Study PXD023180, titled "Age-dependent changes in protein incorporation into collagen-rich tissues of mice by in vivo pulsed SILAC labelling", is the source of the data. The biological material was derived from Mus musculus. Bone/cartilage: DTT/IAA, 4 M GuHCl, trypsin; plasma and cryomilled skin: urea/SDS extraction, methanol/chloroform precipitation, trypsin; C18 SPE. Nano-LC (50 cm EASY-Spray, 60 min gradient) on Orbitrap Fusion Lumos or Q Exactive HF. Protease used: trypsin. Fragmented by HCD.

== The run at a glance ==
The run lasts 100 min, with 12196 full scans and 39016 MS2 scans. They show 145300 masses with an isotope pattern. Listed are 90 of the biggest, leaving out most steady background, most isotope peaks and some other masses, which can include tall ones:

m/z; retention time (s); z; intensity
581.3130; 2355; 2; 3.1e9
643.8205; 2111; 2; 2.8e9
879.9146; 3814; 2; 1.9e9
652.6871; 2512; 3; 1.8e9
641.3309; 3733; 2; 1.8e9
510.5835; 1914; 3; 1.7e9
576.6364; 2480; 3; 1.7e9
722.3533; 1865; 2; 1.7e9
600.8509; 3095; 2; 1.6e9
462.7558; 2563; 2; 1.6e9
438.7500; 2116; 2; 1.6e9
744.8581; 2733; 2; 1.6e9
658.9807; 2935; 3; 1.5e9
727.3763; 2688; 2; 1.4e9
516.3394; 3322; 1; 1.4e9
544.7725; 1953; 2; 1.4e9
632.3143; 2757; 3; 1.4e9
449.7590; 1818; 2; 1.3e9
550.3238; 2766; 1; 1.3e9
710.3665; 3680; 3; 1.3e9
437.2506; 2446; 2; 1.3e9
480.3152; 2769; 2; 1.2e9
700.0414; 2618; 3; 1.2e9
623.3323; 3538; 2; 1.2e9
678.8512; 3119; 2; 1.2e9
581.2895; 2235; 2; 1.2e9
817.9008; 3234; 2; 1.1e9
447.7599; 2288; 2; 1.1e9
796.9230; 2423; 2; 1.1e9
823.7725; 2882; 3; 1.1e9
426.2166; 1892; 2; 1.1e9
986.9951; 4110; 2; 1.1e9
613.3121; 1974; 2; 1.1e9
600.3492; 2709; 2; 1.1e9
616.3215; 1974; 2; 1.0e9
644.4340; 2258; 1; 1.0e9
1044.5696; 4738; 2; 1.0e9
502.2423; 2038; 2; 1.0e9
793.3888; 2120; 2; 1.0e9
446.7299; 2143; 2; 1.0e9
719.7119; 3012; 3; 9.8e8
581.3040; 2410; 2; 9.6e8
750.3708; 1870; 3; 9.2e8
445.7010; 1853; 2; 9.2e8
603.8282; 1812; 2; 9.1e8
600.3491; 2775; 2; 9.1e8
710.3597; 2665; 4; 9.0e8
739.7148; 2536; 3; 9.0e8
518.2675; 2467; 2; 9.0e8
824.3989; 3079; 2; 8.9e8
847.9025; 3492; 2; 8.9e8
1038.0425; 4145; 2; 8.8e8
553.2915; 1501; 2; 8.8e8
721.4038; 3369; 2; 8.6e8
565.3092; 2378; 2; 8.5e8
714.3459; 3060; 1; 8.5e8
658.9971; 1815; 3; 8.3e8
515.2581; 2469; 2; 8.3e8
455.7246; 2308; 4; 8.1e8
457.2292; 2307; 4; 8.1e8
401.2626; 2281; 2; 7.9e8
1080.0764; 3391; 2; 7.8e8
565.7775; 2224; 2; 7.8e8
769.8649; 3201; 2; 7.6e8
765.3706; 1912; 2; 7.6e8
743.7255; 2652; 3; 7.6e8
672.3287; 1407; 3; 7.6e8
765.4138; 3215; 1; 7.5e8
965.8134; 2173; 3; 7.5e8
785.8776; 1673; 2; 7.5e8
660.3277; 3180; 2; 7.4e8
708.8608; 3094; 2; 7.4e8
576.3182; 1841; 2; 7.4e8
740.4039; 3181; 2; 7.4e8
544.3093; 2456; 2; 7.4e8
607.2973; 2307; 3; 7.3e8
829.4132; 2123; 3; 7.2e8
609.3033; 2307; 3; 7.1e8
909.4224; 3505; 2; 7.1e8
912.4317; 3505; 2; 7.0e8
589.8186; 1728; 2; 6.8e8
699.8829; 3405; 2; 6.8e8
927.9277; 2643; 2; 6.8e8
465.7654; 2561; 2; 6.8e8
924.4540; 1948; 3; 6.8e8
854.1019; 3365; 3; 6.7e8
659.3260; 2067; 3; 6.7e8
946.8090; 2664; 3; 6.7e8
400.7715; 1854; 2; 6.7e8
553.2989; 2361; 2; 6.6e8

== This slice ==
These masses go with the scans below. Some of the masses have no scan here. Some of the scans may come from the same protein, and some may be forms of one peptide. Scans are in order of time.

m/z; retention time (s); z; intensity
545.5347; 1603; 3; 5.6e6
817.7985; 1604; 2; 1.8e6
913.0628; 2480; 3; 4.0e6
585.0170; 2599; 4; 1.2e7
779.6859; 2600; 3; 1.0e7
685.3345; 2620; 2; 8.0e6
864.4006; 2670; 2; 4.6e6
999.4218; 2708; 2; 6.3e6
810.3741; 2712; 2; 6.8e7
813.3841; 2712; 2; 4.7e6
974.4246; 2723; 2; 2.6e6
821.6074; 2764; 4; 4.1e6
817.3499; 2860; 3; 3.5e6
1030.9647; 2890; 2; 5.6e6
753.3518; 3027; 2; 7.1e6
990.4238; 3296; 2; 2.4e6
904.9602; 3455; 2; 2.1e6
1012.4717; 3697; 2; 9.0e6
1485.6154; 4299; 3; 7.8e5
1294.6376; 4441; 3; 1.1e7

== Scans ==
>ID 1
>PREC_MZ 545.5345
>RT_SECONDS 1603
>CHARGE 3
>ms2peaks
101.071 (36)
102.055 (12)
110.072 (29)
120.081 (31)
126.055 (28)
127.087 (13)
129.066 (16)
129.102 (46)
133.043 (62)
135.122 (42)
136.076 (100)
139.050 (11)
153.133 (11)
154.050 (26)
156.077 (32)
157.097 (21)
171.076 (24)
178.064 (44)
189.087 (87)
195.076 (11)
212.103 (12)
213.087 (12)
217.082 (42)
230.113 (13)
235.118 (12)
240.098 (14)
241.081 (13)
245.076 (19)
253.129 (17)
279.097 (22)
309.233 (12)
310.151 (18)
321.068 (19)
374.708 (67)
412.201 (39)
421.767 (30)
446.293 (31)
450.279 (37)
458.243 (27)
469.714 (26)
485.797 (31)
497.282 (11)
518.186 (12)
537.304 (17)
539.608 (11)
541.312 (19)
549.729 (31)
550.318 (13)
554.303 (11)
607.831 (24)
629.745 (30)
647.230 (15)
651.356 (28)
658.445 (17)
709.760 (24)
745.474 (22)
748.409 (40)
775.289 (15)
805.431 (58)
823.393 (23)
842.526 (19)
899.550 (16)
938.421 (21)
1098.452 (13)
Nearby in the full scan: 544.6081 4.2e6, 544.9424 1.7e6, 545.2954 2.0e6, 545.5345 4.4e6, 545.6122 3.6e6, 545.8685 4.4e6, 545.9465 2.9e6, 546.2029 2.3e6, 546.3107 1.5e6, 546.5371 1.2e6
Peptide: SEC[+57.0215]C[+57.0215]C[+57.0215]DGGRGWGPH
Match probability: 0.99
Peak annotations: 102.055: E immonium, 110.072: H immonium, 133.043: C(cam) immonium, 156.077: y1, 189.087: a2, 217.082: b2, 235.118: y2-H2O, 253.129: y2, 310.151: y3, 412.201: y8++, 469.714: y9++, 549.729: y10++, 629.745: y11++, 709.760: y12++, 823.393: y8, 938.421: y9, 1098.452: y10

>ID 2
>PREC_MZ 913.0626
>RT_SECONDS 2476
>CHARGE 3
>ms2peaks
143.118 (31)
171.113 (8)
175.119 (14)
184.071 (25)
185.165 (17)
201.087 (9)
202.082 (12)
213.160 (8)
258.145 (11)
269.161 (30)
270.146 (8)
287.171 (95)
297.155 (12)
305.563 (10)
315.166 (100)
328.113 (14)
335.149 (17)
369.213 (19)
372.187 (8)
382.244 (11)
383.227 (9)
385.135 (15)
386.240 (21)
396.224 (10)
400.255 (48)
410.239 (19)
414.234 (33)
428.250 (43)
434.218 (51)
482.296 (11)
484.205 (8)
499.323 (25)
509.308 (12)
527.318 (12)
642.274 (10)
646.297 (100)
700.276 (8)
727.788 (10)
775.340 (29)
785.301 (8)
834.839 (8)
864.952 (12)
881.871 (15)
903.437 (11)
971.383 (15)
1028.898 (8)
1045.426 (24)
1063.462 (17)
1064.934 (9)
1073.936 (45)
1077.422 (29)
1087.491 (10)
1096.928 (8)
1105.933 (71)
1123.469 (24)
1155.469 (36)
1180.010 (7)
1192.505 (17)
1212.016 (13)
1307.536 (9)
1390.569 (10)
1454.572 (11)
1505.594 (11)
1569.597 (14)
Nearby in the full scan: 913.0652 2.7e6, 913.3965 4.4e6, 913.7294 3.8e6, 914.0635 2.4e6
Peptide: GSGIIVGPDDSAVDM[+15.9949]DEC[+57.0215]KEPDVC[+57.0215]R
Match probability: 0.99
Peak annotations: 143.118: GI-CO internal, 171.113: GI internal, 175.119: y1, 184.071: b3-H2O, 185.165: IV-CO internal, 202.082: b3, 213.160: IV internal, 258.145: KE internal, 287.171: a4, 297.155: b4-H2O, 315.166: b4, 328.113: PDD internal, 335.149: y2, 385.135: GPDD internal, 400.255: a5, 410.239: b5-H2O, 428.250: b5, 434.218: y3, 499.323: a6, 509.308: b6-H2O, 527.318: b6, 646.297: y5, 727.788: y11++, 775.340: y6, 785.301: y12++, 834.839: y13++, 903.437: y7, 971.383: y16++, 1028.898: y17++, 1045.426: y18-CH4SO++, 1063.462: y8, 1073.936: y19-CH4SO++, 1077.422: y18++, 1096.928: y19-H2O++, 1105.933: y19++, 1123.469: y20-CH4SO++, 1155.469: y20++, 1180.010: y21-CH4SO++, 1192.505: y9, 1212.016: y21++, 1307.536: y10, 1390.569: y11-CH4SO, 1454.572: y11, 1505.594: y12-CH4SO, 1569.597: y12

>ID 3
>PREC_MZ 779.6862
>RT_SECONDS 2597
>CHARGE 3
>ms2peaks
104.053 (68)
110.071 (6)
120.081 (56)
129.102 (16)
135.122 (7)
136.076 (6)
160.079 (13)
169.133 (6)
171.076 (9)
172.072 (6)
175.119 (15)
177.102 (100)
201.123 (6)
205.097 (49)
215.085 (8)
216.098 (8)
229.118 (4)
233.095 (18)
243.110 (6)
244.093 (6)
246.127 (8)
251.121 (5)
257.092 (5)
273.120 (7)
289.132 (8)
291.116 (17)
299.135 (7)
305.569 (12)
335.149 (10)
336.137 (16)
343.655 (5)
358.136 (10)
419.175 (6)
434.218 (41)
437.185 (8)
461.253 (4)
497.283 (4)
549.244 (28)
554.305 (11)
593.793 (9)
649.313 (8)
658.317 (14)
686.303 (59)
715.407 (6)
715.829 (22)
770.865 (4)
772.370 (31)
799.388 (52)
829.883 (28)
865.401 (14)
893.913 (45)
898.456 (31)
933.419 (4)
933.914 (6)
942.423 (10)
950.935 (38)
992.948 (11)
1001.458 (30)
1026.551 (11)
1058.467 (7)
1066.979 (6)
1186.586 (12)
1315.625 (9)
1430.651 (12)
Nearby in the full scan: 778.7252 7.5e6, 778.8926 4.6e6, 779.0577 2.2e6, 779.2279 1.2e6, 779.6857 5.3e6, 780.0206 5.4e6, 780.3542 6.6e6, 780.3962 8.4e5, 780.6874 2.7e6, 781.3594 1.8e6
Peptide: GFMTNGADIDEC[+57.0215]KVIHDVC[+57.0215]R
Match probability: 0.99
Peak annotations: 104.053: M immonium, 110.071: H immonium, 120.081: F immonium, 172.072: NG internal, 175.119: y1, 177.102: a2, 201.123: DI-CO internal, 205.097: b2, 215.085: MT-H2O internal, 216.098: TN internal, 229.118: DI internal, 233.095: MT internal, 243.110: NGA internal, 244.093: GAD internal, 273.120: TNG internal, 289.132: C[+57.0215]K internal, 335.149: y2, 336.137: b3, 343.655: y5++, 358.136: NGAD internal, 419.175: b4-H2O, 434.218: y3, 437.185: b4, 549.244: y4, 593.793: y9++, 649.313: y10-H2O++, 658.317: y10++, 686.303: y5, 715.829: y11++, 772.370: y12++, 799.388: y6, 829.883: y13++, 865.401: y14++, 893.913: y15++, 898.456: y7, 942.423: y16-NH3++, 950.935: y16++, 992.948: b18-H2O++, 1001.458: y17++, 1026.551: y8, 1058.467: y18-NH3++, 1066.979: y18++, 1186.586: y9, 1315.625: y10, 1430.651: y11

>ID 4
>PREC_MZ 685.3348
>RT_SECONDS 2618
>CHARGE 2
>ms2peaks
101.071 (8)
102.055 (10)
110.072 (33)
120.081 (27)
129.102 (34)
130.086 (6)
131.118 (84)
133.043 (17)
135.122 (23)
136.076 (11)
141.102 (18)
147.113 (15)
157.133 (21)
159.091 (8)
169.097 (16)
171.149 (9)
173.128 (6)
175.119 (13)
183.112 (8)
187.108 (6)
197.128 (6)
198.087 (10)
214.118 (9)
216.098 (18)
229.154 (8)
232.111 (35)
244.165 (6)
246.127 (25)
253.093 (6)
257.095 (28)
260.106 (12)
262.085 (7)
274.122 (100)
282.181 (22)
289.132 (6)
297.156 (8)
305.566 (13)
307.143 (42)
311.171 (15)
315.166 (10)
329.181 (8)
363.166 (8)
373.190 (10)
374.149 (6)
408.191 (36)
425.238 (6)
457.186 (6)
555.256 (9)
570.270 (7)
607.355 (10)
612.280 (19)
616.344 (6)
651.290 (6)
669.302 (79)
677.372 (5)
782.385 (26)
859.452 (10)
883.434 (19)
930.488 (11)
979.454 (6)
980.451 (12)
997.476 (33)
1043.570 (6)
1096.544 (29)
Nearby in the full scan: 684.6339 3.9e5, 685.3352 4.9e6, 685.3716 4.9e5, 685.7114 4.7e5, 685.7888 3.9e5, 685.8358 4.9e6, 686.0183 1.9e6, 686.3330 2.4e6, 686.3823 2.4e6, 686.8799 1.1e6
Peptide: LC[+57.0215]VNTIGGFTC[+57.0215]K
Match probability: 0.75
Alternative assignments: LC[+57.0215]VNTLGGFTC[+57.0215]K [0.20]
Leucine and isoleucine cannot be told apart here.
Peak annotations (best match): 120.081: F immonium, 129.102: y1-H2O, 130.086: y1-NH3, 133.043: C(cam) immonium, 147.113: y1, 198.087: NT-H2O internal, 214.118: VN internal, 216.098: NT internal, 232.111: C[+57.0215]V-CO internal, 246.127: a2, 260.106: C[+57.0215]V internal, 262.085: TC[+57.0215] internal, 274.122: b2, 289.132: y2-H2O, 297.156: VNT-H2O internal, 307.143: y2, 311.171: NTI-H2O internal, 315.166: VNT internal, 329.181: NTI internal, 363.166: GGFT internal, 373.190: b3, 374.149: C[+57.0215]VN internal, 408.191: y3, 555.256: y4, 570.270: b5-H2O, 612.280: y5, 651.290: y6-H2O, 669.302: y6, 782.385: y7, 883.434: y8, 980.451: y9-NH3, 997.476: y9, 1096.544: y10

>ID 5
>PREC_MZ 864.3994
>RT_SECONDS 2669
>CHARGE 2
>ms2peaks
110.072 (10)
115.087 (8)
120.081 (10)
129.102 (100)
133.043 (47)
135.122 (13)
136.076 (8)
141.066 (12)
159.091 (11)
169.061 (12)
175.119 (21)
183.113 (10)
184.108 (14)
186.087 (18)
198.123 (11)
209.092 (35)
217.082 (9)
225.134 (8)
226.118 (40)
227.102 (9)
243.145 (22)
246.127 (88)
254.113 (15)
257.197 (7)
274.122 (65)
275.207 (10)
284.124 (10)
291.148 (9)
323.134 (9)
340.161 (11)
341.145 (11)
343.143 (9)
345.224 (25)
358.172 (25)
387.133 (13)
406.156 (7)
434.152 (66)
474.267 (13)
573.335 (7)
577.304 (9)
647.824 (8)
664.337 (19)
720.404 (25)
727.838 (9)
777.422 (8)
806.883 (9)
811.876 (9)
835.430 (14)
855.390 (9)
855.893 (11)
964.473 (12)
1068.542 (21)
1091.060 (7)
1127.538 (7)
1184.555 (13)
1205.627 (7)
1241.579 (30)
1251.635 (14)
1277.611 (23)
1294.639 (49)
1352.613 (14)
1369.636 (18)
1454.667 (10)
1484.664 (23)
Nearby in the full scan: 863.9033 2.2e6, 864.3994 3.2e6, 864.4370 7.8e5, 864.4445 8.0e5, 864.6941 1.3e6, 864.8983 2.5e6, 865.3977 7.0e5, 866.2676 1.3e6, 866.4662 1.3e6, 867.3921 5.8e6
Peptide: C[+57.0215]LC[+57.0215]PEGFSLSSTGR[+0.9840]R
Match probability: 0.90
Peak annotations: 120.081: F immonium, 133.043: a1, 175.119: y1, 246.127: a2, 274.122: b2, 284.124: PEG internal, 387.133: C[+57.0215]PE internal, 406.156: a3, 434.152: b3, 577.304: y5, 647.824: y12++, 664.337: y6, 727.838: y13++, 777.422: y7, 855.390: p-H2O++, 855.893: p-H2O++ isotope, 1068.542: y10, 1277.611: y12-NH3, 1294.639: y12, 1454.667: y13

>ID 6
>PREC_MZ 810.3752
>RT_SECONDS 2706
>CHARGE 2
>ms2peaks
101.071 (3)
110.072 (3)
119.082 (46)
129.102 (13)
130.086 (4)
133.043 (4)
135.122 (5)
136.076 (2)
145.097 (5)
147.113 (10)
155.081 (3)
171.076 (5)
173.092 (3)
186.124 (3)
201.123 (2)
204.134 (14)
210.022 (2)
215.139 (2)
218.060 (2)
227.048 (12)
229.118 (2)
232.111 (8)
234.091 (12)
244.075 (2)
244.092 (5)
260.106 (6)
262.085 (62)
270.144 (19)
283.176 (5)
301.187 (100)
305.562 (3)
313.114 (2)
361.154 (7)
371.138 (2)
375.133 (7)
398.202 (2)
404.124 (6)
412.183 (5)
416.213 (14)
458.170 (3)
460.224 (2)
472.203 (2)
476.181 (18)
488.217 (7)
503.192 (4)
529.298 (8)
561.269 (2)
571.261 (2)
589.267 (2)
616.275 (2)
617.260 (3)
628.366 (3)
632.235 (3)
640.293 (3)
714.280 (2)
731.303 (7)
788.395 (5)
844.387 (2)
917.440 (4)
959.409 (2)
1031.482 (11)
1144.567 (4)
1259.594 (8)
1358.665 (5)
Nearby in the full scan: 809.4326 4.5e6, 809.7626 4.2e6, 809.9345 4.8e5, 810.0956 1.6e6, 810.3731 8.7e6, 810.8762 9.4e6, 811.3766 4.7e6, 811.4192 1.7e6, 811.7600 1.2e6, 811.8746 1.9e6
Peptide: TC[+57.0215]VDINEC[+57.0215]VLDPGK
Match probability: 0.99
Peak annotations: 129.102: y1-H2O, 130.086: y1-NH3, 133.043: C(cam) immonium, 147.113: y1, 155.081: PG internal, 186.124: y2-H2O, 201.123: DI-CO internal, 204.134: y2, 229.118: DI internal, 232.111: C[+57.0215]V-CO internal, 234.091: a2, 244.075: b2-H2O, 244.092: NE internal, 260.106: C[+57.0215]V internal, 262.085: b2, 283.176: y3-H2O, 301.187: y3, 361.154: b3, 375.133: C[+57.0215]VD internal, 398.202: y4-H2O, 404.124: NEC[+57.0215] internal, 416.213: y4, 458.170: b4-H2O, 472.203: DINE internal, 476.181: b4, 488.217: C[+57.0215]VDI internal, 503.192: NEC[+57.0215]V internal, 529.298: y5, 561.269: a5, 589.267: b5, 628.366: y6, 788.395: y7, 917.440: y8, 1031.482: y9, 1144.567: y10, 1259.594: y11, 1358.665: y12

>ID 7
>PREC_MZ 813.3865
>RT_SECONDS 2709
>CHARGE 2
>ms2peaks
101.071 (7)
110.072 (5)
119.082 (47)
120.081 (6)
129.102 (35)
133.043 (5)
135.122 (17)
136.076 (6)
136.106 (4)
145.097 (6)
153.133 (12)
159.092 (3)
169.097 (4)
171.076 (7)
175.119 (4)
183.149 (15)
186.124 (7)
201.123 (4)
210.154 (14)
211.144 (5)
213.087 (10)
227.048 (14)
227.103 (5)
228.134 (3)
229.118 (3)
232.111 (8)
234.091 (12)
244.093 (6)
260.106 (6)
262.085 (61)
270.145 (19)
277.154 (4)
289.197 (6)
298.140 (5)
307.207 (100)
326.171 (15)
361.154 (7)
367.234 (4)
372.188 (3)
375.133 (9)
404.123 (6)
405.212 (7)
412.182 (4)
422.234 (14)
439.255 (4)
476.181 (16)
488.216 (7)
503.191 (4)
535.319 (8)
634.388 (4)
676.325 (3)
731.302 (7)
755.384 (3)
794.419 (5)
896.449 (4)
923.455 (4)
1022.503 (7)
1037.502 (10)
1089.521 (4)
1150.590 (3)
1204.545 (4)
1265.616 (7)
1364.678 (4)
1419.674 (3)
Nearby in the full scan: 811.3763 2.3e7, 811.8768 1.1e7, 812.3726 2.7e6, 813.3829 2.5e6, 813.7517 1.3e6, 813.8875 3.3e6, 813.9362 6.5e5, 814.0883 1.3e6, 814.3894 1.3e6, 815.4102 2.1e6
Relative to scan 6, the neutral mass is about 6.02 Da heavier. The peaks in common include scan 6's b2, b3 and b4. Shifted by that mass: scan 6's y1 to 153.133, y2 to 210.154, y3 to 307.207, y4 to 422.234, y5 to 535.319.
Peptide: TC[+57.0215]VDINEC[+57.0215]VLDPGK[+6.0201]
Match probability: 0.99
Peak annotations: 133.043: C(cam) immonium, 135.122: y1-H2O, 136.106: y1-NH3, 153.133: y1, 201.123: DI-CO internal, 210.154: y2, 213.087: DP internal, 228.134: IN internal, 229.118: DI internal, 232.111: C[+57.0215]V-CO internal, 234.091: a2, 244.093: NE internal, 260.106: C[+57.0215]V internal, 262.085: b2, 289.197: y3-H2O, 307.207: y3, 326.171: LDP internal, 361.154: b3, 375.133: C[+57.0215]VD internal, 404.123: NEC[+57.0215] internal, 405.212: y4-NH3, 422.234: y4, 476.181: b4, 488.216: C[+57.0215]VDI internal, 503.191: NEC[+57.0215]V internal, 535.319: y5, 634.388: y6, 794.419: y7, 923.455: y8, 1037.502: y9, 1150.590: y10, 1265.616: y11, 1364.678: y12

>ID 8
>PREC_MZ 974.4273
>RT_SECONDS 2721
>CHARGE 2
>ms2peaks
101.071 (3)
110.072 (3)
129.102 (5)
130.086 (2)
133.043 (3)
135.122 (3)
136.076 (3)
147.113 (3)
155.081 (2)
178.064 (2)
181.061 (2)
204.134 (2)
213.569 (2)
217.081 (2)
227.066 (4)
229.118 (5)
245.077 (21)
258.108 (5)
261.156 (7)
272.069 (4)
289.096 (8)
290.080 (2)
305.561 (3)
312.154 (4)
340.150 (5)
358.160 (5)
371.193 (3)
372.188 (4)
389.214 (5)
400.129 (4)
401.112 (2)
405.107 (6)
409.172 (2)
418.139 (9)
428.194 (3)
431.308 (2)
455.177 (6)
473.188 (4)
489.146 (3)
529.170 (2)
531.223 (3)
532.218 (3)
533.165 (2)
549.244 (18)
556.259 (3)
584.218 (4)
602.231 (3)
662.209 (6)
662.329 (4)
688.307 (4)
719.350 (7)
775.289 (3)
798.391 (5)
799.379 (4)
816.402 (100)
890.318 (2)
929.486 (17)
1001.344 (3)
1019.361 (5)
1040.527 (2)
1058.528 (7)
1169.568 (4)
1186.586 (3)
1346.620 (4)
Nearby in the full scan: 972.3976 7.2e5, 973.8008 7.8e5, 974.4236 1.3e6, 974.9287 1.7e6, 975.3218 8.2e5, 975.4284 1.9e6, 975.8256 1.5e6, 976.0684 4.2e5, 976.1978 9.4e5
Peptide: EDIDEC[+57.0215]QELPGLC[+57.0215]QGGK
Match probability: 0.99
Peak annotations: 101.071: Q immonium, 129.102: y1-H2O, 130.086: y1-NH3, 133.043: C(cam) immonium, 147.113: y1, 155.081: PG internal, 204.134: y2, 217.081: a2, 227.066: b2-H2O, 229.118: DI internal, 245.077: b2, 258.108: QE internal, 261.156: y3, 272.069: EC[+57.0215]-H2O internal, 289.096: C[+57.0215]Q internal, 290.080: EC[+57.0215] internal, 340.150: b3-H2O, 358.160: b3, 371.193: QEL internal, 372.188: y4-NH3, 389.214: y4, 400.129: EC[+57.0215]Q-H2O internal, 405.107: DEC[+57.0215] internal, 418.139: EC[+57.0215]Q internal, 428.194: PGLC[+57.0215] internal, 455.177: b4-H2O, 473.188: b4, 531.223: C[+57.0215]QEL internal, 532.218: y5-NH3, 533.165: DEC[+57.0215]Q internal, 549.244: y5, 584.218: b5-H2O, 602.231: b5, 662.329: y6, 719.350: y7, 799.379: y8-NH3, 816.402: y8, 890.318: b7, 929.486: y9, 1001.344: b8-H2O, 1019.361: b8, 1040.527: y10-H2O, 1058.528: y10, 1169.568: y11-NH3, 1186.586: y11, 1346.620: y12

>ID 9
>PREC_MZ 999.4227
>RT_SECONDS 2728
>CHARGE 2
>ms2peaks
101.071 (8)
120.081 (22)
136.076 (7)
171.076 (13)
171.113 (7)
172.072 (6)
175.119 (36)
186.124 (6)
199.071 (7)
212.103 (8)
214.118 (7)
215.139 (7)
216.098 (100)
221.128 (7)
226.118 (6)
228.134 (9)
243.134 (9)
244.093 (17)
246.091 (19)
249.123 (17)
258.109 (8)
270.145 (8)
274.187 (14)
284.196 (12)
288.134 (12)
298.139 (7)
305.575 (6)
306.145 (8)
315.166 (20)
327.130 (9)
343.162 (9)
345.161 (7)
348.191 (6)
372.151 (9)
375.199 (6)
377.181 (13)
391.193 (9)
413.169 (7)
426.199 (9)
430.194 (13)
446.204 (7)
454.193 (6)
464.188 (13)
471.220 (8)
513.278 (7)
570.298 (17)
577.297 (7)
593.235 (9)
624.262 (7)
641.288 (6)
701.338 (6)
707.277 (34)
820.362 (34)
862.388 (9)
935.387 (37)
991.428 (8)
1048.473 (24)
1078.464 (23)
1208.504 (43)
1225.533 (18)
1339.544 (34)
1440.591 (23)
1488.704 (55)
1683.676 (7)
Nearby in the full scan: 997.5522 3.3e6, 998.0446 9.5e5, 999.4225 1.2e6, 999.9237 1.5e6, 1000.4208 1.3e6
Peptide: TNVDQTMC[+57.0215]LDINEC[+57.0215]ER
Match probability: 0.99
Peak annotations: 101.071: Q immonium, 175.119: y1, 186.124: NV-CO internal, 199.071: b2-NH3, 214.118: NV internal, 216.098: b2, 228.134: IN internal, 244.093: DQ internal, 298.139: b3-NH3, 315.166: b3, 343.162: VDQ internal, 413.169: b4-NH3, 430.194: b4, 464.188: y3, 593.235: y4, 641.288: b6-H2O, 707.277: y5, 820.362: y6, 935.387: y7, 1048.473: y8, 1208.504: y9, 1339.544: y10, 1440.591: y11, 1683.676: y13

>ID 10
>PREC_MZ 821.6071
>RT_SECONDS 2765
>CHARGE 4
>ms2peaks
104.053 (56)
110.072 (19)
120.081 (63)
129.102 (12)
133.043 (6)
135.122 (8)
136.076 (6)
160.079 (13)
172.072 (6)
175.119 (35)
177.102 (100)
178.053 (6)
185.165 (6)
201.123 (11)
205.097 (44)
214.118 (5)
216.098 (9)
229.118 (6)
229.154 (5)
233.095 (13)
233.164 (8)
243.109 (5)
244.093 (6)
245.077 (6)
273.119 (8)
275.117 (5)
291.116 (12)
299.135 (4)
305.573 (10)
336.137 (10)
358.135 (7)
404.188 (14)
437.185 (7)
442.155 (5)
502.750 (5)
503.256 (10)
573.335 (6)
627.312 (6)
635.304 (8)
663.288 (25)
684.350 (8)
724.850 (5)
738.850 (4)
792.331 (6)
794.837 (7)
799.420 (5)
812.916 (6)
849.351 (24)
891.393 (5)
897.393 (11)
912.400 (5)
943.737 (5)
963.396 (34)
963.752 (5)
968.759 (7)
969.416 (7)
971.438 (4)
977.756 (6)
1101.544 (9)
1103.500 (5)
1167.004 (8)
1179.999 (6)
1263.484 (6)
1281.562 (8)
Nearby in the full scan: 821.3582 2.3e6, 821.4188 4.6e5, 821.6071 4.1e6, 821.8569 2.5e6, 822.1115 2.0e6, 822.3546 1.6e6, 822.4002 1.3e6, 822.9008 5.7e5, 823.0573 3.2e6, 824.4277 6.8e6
Peptide: GFMTN[+0.9840]GADIDEC[+57.0215]KVIHDVC[+57.0215]RNGEC[+57.0215]VNDR as its M+1 isotope
Match probability: 0.70
Alternative assignments: GFMTNGADIDEC[+57.0215]KVIHDVC[+57.0215]RN[+0.9840]GEC[+57.0215]VNDR as its M+1 isotope [0.15]
Peak annotations (best match): 104.053: M immonium, 110.072: H immonium, 120.081: F immonium, 133.043: C(cam) immonium, 172.072: NG internal, 175.119: y1, 177.102: a2, 201.123: DI-CO internal, 205.097: b2, 214.118: VN internal, 229.118: DI internal, 233.095: MT internal, 244.093: N[+0.9840]GA internal, 245.077: DE internal, 273.119: y2-NH3, 336.137: b3, 404.188: y3, 437.185: b4, 503.256: y4, 663.288: y5, 792.331: y6, 849.351: y7, 963.396: y8

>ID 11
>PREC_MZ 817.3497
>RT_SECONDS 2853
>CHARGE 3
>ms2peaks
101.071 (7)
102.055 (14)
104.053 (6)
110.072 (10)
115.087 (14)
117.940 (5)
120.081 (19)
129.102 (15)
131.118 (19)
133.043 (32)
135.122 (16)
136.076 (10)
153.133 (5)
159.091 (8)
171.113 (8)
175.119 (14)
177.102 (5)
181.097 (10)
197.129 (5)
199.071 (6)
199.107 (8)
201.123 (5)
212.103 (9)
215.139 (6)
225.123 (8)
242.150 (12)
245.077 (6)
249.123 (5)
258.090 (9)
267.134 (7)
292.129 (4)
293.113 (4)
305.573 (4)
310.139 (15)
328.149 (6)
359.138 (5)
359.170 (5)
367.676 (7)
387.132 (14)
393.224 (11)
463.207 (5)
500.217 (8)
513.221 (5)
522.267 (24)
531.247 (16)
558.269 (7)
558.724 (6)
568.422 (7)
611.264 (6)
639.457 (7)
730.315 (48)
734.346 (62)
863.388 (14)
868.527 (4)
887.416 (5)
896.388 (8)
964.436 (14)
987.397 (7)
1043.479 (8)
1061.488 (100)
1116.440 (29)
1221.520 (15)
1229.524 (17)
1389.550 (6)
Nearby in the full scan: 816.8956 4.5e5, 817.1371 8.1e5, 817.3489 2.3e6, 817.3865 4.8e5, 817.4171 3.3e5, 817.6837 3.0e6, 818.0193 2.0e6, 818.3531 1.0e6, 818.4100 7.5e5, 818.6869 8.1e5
Peptide: KGEGWGDPC[+57.0215]ELC[+57.0215]PTEPDEAFR
Match probability: 0.99
Peak annotations: 102.055: E immonium, 120.081: F immonium, 133.043: C(cam) immonium, 159.091: W immonium, 171.113: PT-CO internal, 175.119: y1, 181.097: PT-H2O internal, 199.107: PT internal, 245.077: DE internal, 258.090: PC[+57.0215] internal, 310.139: PTE-H2O internal, 328.149: PTE internal, 359.138: C[+57.0215]PT internal, 367.676: y6++, 387.132: PC[+57.0215]E internal, 393.224: y3, 500.217: PC[+57.0215]EL internal, 522.267: y4, 531.247: y9++, 558.269: b5, 558.724: b10++, 611.264: y10++, 730.315: b7, 734.346: y6, 863.388: y7, 964.436: y8, 987.397: b9, 1043.479: y9-H2O, 1061.488: y9, 1116.440: b10, 1221.520: y10, 1229.524: b11, 1389.550: b12

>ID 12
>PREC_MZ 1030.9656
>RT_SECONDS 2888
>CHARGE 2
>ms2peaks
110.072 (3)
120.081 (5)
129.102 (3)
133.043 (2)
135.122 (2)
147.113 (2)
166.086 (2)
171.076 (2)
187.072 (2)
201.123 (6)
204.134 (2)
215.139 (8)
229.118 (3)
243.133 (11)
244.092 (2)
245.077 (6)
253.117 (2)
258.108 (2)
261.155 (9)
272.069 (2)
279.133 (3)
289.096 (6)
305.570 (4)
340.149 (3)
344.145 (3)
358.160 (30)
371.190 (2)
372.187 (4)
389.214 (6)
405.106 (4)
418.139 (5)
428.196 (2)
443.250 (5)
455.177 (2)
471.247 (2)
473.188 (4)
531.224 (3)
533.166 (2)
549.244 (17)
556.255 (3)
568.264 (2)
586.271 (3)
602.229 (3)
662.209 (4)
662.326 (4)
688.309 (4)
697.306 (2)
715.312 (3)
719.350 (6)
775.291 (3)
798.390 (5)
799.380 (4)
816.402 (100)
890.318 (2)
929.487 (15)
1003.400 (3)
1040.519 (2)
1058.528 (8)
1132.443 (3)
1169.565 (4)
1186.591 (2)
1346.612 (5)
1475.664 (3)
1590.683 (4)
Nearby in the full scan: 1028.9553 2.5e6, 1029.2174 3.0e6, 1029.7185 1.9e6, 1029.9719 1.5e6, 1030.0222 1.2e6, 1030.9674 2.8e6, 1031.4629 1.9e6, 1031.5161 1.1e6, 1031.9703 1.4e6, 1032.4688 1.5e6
Against scan 8, the neutral mass is about 113.08 Da heavier. Shared peaks include that scan's y5, y6, y7, y8, y9, y10, y11 and y12. Shifted by that mass: that scan's b2 to 358.160 (b3 here), b3 to 471.247 (b4 here), b4 to 586.271 (b5 here), b5 to 715.312 (b6 here), b7 to 1003.400 (b8 here).
Peptide: LEDIDEC[+57.0215]QELPGLC[+57.0215]QGGK
Match probability: 0.99
Peak annotations: 129.102: y1-H2O, 133.043: C(cam) immonium, 147.113: y1, 201.123: DI-CO internal, 204.134: y2, 215.139: a2, 229.118: DI internal, 243.133: b2, 245.077: ED internal, 258.108: QE internal, 261.155: y3, 289.096: C[+57.0215]Q internal, 340.149: b3-H2O, 344.145: DID internal, 358.160: b3, 371.190: QEL internal, 372.187: y4-NH3, 389.214: y4, 405.106: DEC[+57.0215] internal, 418.139: EC[+57.0215]Q internal, 428.196: PGLC[+57.0215] internal, 443.250: a4, 471.247: b4, 473.188: EDID internal, 531.224: C[+57.0215]QEL internal, 533.166: DEC[+57.0215]Q internal, 549.244: y5, 556.255: PGLC[+57.0215]Q internal, 568.264: b5-H2O, 586.271: b5, 662.326: y6, 697.306: b6-H2O, 715.312: b6, 719.350: y7, 799.380: y8-NH3, 816.402: y8, 929.487: y9, 1003.400: b8, 1040.519: y10-H2O, 1058.528: y10, 1132.443: b9, 1169.565: y11-NH3, 1186.591: y11, 1346.612: y12, 1475.664: y13, 1590.683: y14

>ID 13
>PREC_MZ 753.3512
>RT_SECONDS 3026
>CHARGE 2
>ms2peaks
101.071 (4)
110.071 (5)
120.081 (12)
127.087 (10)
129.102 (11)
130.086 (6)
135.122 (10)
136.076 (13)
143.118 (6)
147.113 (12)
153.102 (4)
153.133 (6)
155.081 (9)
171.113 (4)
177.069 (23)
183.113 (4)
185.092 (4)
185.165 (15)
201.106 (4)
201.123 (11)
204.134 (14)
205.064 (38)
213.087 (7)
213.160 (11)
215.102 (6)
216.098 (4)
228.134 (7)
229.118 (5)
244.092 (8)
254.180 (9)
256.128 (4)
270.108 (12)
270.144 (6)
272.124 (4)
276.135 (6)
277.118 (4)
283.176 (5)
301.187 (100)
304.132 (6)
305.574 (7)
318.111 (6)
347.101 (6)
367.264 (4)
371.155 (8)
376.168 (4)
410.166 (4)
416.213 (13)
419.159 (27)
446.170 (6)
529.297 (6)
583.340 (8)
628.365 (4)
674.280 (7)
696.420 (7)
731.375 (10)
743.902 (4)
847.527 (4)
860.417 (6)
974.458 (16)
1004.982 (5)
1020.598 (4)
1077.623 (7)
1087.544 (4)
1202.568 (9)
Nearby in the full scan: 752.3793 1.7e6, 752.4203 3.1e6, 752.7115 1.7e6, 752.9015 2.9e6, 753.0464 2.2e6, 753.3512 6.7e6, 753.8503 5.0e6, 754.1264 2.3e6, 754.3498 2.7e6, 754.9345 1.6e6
Relative to scan 6, this peptide measures about 114.05 Da lighter. Recurring here: scan 6's y1, y2, y3, y4, y5 and y6.
Peptide: TCVDINECVLDPGK
Match probability: 0.99
Peak annotations: 127.087: PG-CO internal, 129.102: y1-H2O, 130.086: y1-NH3, 147.113: y1, 155.081: PG internal, 177.069: a2, 185.092: DP-CO internal, 185.165: VL-CO internal, 201.123: DI-CO internal, 204.134: y2, 205.064: b2, 213.087: DP internal, 213.160: VL internal, 215.102: VD internal, 216.098: NE-CO internal, 228.134: IN internal, 229.118: DI internal, 244.092: NE internal, 270.108: DPG internal, 276.135: a3, 283.176: y3-H2O, 301.187: y3, 304.132: b3, 318.111: CVD internal, 347.101: NEC internal, 416.213: y4, 419.159: b4, 446.170: NECV internal, 529.297: y5, 628.365: y6, 731.375: y7, 860.417: y8, 974.458: y9, 1087.544: y10, 1202.568: y11

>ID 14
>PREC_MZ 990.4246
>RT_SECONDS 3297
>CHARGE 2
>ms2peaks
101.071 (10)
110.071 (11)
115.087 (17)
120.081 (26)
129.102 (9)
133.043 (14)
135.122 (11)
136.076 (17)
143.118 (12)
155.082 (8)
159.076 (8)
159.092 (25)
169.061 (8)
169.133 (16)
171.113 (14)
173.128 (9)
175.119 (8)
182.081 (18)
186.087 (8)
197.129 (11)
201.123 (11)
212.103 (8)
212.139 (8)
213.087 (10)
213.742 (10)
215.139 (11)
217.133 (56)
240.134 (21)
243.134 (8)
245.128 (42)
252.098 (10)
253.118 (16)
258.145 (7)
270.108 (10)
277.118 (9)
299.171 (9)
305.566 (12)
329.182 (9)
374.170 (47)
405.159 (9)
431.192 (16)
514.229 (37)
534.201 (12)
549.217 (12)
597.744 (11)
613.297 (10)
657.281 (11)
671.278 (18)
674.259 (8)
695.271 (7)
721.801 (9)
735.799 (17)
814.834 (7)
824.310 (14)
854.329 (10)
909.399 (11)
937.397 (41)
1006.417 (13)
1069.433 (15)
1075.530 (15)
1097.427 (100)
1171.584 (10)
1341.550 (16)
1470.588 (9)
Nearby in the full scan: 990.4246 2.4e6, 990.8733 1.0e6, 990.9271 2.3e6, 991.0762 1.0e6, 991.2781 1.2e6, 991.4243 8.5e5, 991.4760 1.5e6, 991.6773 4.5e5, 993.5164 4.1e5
Peptide: GWGPHC[+57.0215]EIC[+57.0215]PFEGTVAY
Match probability: 0.99
Peak annotations: 110.071: H immonium, 120.081: F immonium, 133.043: C(cam) immonium, 136.076: Y immonium, 159.092: W immonium, 182.081: y1, 240.134: GTV-H2O internal, 253.118: y2, 258.145: GTV internal, 329.182: GTVA internal, 374.170: PFE internal, 405.159: C[+57.0215]PF internal, 431.192: PFEG internal, 534.201: C[+57.0215]PFE internal, 549.217: b9++, 597.744: b10++, 671.278: b11++, 695.271: b6, 735.799: b12++, 814.834: b14++, 824.310: b7, 909.399: a8, 937.397: b8, 1069.433: a9, 1097.427: b9, 1341.550: b11, 1470.588: b12

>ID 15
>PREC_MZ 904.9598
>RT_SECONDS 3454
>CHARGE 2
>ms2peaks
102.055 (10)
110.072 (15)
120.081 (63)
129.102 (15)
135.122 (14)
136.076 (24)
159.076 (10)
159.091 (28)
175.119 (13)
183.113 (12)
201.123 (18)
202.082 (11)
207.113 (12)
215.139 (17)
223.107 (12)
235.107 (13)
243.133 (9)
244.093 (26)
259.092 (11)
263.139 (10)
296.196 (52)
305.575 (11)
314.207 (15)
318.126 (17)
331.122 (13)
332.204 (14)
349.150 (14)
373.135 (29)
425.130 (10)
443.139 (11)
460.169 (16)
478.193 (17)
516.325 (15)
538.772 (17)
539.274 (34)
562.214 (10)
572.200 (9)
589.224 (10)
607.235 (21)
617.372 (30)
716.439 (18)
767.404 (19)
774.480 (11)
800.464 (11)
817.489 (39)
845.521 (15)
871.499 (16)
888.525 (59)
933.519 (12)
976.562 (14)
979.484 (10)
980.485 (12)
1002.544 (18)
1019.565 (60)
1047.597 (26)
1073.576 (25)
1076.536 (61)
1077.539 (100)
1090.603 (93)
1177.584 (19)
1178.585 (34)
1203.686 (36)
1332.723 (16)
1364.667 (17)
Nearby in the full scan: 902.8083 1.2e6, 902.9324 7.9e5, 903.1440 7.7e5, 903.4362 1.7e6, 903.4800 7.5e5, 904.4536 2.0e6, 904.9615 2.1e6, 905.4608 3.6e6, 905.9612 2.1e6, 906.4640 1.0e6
Peptide: YSPEEIAMATVTALR[+0.9840]R
Match probability: 0.70
Alternative assignments: YSPEEIAMATVTALRR[+0.9840] [0.20]
Same sequence; the site is what is uncertain.
Peak annotations (best match): 102.055: E immonium, 136.076: Y immonium, 175.119: y1, 223.107: a2, 332.204: y2, 516.325: y4, 617.372: y5, 716.439: y6, 800.464: y7-NH3, 817.489: y7, 871.499: y8-NH3, 888.525: y8, 1002.544: y9-NH3, 1019.565: y9, 1073.576: y10-NH3, 1090.603: y10, 1203.686: y11, 1332.723: y12

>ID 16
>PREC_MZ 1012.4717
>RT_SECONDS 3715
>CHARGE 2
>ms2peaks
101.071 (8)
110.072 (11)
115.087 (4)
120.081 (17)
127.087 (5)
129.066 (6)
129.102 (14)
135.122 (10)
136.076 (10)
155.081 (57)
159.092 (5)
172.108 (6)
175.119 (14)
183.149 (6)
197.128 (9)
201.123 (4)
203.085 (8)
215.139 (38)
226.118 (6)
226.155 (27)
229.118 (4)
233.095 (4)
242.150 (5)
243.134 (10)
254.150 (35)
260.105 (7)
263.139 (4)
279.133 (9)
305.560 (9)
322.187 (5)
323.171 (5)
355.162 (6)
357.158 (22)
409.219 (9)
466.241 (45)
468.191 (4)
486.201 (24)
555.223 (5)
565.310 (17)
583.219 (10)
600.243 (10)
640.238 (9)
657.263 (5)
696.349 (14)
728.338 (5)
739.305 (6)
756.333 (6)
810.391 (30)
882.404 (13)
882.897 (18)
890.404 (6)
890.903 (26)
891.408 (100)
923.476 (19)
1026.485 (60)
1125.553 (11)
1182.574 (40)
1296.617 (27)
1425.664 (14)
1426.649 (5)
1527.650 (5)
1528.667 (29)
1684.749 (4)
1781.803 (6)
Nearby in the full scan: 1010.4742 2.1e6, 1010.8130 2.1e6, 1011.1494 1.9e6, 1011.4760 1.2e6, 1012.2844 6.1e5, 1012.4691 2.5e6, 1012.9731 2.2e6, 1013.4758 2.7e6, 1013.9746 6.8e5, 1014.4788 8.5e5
Peptide: EIPGVCENGVCINMVGSFR
Match probability: 0.99
Peak annotations: 120.081: F immonium, 127.087: PG-CO internal, 155.081: PG internal, 175.119: y1, 203.085: VC internal, 215.139: a2, 243.134: b2, 254.150: PGV internal, 260.105: GVC internal, 322.187: y2, 357.158: PGVC internal, 409.219: y3, 466.241: y4, 486.201: PGVCE internal, 565.310: y5, 600.243: PGVCEN internal, 696.349: y6, 810.391: y7, 882.404: y17-H2O++, 882.897: y17-NH3++, 891.408: y17++, 923.476: y8, 1026.485: y9, 1125.553: y10, 1182.574: y11, 1296.617: y12, 1425.664: y13, 1528.667: y14, 1684.749: y16, 1781.803: y17

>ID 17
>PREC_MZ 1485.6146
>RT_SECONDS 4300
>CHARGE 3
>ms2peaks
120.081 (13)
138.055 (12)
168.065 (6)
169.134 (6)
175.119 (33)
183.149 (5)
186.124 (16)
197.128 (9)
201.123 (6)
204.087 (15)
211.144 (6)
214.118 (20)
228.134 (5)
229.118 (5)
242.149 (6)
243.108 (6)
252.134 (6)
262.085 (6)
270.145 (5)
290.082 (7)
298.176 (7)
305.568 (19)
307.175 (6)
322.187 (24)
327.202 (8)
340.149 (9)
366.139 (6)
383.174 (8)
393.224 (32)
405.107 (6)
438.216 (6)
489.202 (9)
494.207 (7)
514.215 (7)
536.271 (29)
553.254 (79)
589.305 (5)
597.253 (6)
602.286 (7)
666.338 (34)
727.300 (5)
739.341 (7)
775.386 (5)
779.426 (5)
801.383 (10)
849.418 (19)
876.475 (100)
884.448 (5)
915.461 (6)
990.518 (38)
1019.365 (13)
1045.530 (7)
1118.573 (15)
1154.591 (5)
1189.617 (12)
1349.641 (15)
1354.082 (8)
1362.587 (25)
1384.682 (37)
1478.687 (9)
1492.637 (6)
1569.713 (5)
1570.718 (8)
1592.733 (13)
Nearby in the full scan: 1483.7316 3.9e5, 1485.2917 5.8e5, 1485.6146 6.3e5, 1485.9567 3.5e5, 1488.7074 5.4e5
Peptide: NVIGGFEC[+57.0215]TC[+57.0215]EEGFEPGPMMTC[+57.0215]EDINEC[+57.0215]AQNPLLC[+57.0215]AFR as its M+2 isotope
Match probability: 0.85
Alternative assignments: N[+0.9840]VIGGFEC[+57.0215]TC[+57.0215]EEGFEPGPMMTC[+57.0215]EDINEC[+57.0215]AQNPLLC[+57.0215]AFR as its M+1 isotope [0.05]
Either deamidation, or the instrument picked a heavier isotope.
Peak annotations (best match): 120.081: F immonium, 175.119: y1, 183.149: PL-CO internal, 186.124: a2, 201.123: DI-CO internal, 211.144: PL internal, 214.118: b2, 228.134: IN internal, 229.118: DI internal, 243.108: QN internal, 252.134: PGP internal, 262.085: C[+57.0215]T internal, 290.082: EC[+57.0215] internal, 322.187: y2, 327.202: b3, 383.174: PGPM internal, 393.224: y3, 405.107: C[+57.0215]ED internal, 514.215: PGPMM internal, 553.254: y4, 666.338: y5, 779.426: y6, 876.475: y7, 990.518: y8, 1118.573: y9, 1189.617: y10, 1349.641: y11, 1354.082: y23-NH3++, 1362.587: y23++, 1478.687: y12, 1592.733: y13

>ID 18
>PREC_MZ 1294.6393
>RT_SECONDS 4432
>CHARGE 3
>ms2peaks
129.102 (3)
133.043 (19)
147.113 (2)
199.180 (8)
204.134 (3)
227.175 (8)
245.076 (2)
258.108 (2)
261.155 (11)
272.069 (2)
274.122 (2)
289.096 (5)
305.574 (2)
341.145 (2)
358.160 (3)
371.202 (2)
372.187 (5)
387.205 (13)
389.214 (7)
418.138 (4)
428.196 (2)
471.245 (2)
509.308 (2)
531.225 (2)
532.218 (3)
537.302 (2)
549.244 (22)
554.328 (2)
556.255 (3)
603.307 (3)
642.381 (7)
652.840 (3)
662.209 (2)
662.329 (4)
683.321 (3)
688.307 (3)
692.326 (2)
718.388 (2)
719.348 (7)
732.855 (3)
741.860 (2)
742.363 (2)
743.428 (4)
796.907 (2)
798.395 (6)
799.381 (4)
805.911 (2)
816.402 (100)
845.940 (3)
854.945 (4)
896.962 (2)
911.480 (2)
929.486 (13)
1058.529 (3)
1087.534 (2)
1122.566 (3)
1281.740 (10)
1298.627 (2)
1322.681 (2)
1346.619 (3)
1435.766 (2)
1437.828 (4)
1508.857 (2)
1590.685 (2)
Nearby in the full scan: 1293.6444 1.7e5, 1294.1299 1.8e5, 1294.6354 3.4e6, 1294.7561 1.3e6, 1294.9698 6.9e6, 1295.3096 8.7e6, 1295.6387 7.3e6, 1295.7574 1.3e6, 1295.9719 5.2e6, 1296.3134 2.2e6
Compared with scan 12, this peptide measures about 1820.98 Da heavier. Recurring here: that scan's y5, y6, y7, y8, y9, y10, y12 and y14.
Peptide: ILC[+57.0215]PGGEGFRPNPITVILEDIDEC[+57.0215]QELPGLC[+57.0215]QGGK
Match probability: 0.99
Peak annotations: 129.102: y1-H2O, 133.043: C(cam) immonium, 147.113: y1, 199.180: a2, 204.134: y2, 227.175: b2, 245.076: ED internal, 258.108: QE internal, 261.155: y3, 274.122: LC[+57.0215] internal, 289.096: C[+57.0215]Q internal, 341.145: PGGE internal, 358.160: LED internal, 371.202: y4-H2O, 372.187: y4-NH3, 387.205: b3, 389.214: y4, 418.138: EC[+57.0215]Q internal, 428.196: LC[+57.0215]PG internal, 471.245: ILED internal, 531.225: C[+57.0215]QEL internal, 532.218: y5-NH3, 549.244: y5, 556.255: PGLC[+57.0215]Q internal, 662.329: y6, 719.348: y7, 799.381: y8-NH3, 816.402: y8, 845.940: b16-H2O++, 854.945: b16++, 911.480: b17++, 929.486: y9, 1058.529: y10, 1087.534: b10, 1298.627: b12, 1346.619: y12, 1590.685: y14

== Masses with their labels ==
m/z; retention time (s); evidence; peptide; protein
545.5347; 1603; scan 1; SEC[+57.0215]C[+57.0215]C[+57.0215]DGGRGWGPH; Fbn1
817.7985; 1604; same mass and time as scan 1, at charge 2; SEC[+57.0215]C[+57.0215]C[+57.0215]DGGRGWGPH; Fbn1
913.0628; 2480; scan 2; GSGIIVGPDDSAVDM[+15.9949]DEC[+57.0215]KEPDVC[+57.0215]R; Fbn1
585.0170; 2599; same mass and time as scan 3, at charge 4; GFMTNGADIDEC[+57.0215]KVIHDVC[+57.0215]R; Fbn1
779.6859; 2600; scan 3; GFMTNGADIDEC[+57.0215]KVIHDVC[+57.0215]R; Fbn1
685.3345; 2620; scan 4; LC[+57.0215]VNTIGGFTC[+57.0215]K (I or L uncertain); Fbn1 (or a close relative)
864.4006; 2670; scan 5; C[+57.0215]LC[+57.0215]PEGFSLSSTGR[+0.9840]R; Fbn1
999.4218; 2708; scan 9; TNVDQTMC[+57.0215]LDINEC[+57.0215]ER; Fbn1
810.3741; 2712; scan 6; TC[+57.0215]VDINEC[+57.0215]VLDPGK; Fbn1
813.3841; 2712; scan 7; TC[+57.0215]VDINEC[+57.0215]VLDPGK[+6.0201]; Fbn1
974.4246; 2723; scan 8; EDIDEC[+57.0215]QELPGLC[+57.0215]QGGK; Fbn1
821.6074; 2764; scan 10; GFMTN[+0.9840]GADIDEC[+57.0215]KVIHDVC[+57.0215]RNGEC[+57.0215]VNDR as its M+1 isotope (uncertain); Fbn1
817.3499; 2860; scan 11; KGEGWGDPC[+57.0215]ELC[+57.0215]PTEPDEAFR; Fbn1
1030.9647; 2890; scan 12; LEDIDEC[+57.0215]QELPGLC[+57.0215]QGGK; Fbn1
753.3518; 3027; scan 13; TCVDINECVLDPGK; Fbn1
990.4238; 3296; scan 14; GWGPHC[+57.0215]EIC[+57.0215]PFEGTVAY; Fbn1
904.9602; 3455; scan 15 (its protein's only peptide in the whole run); YSPEEIAMATVTALR[+0.9840]R (site uncertain); Aldoc (rests on one peptide)
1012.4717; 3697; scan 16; EIPGVCENGVCINMVGSFR; Fbn1
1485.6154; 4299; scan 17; NVIGGFEC[+57.0215]TC[+57.0215]EEGFEPGPMMTC[+57.0215]EDINEC[+57.0215]AQNPLLC[+57.0215]AFR as its M+2 isotope; Fbn1
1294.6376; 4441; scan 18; ILC[+57.0215]PGGEGFRPNPITVILEDIDEC[+57.0215]QELPGLC[+57.0215]QGGK; Fbn1

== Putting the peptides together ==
- Scans 1, 2, 3, 4, 5, 6, 7, 8, 9, 10, 11, 12, 13, 14, 16, 17 and 18: 15 peptides of Fibrillin-1 (Fbn1, Q61554). These scans cover residues 1589-1623, 1774-1792, 1884-1899, 1972-1985, 2040-2054, 2090-2110, 2116-2140, 2185-2222, 2363-2388, 2397-2424 and 2501-2512 of its 2873 residues. 1 of the peptides could also come from a close relative.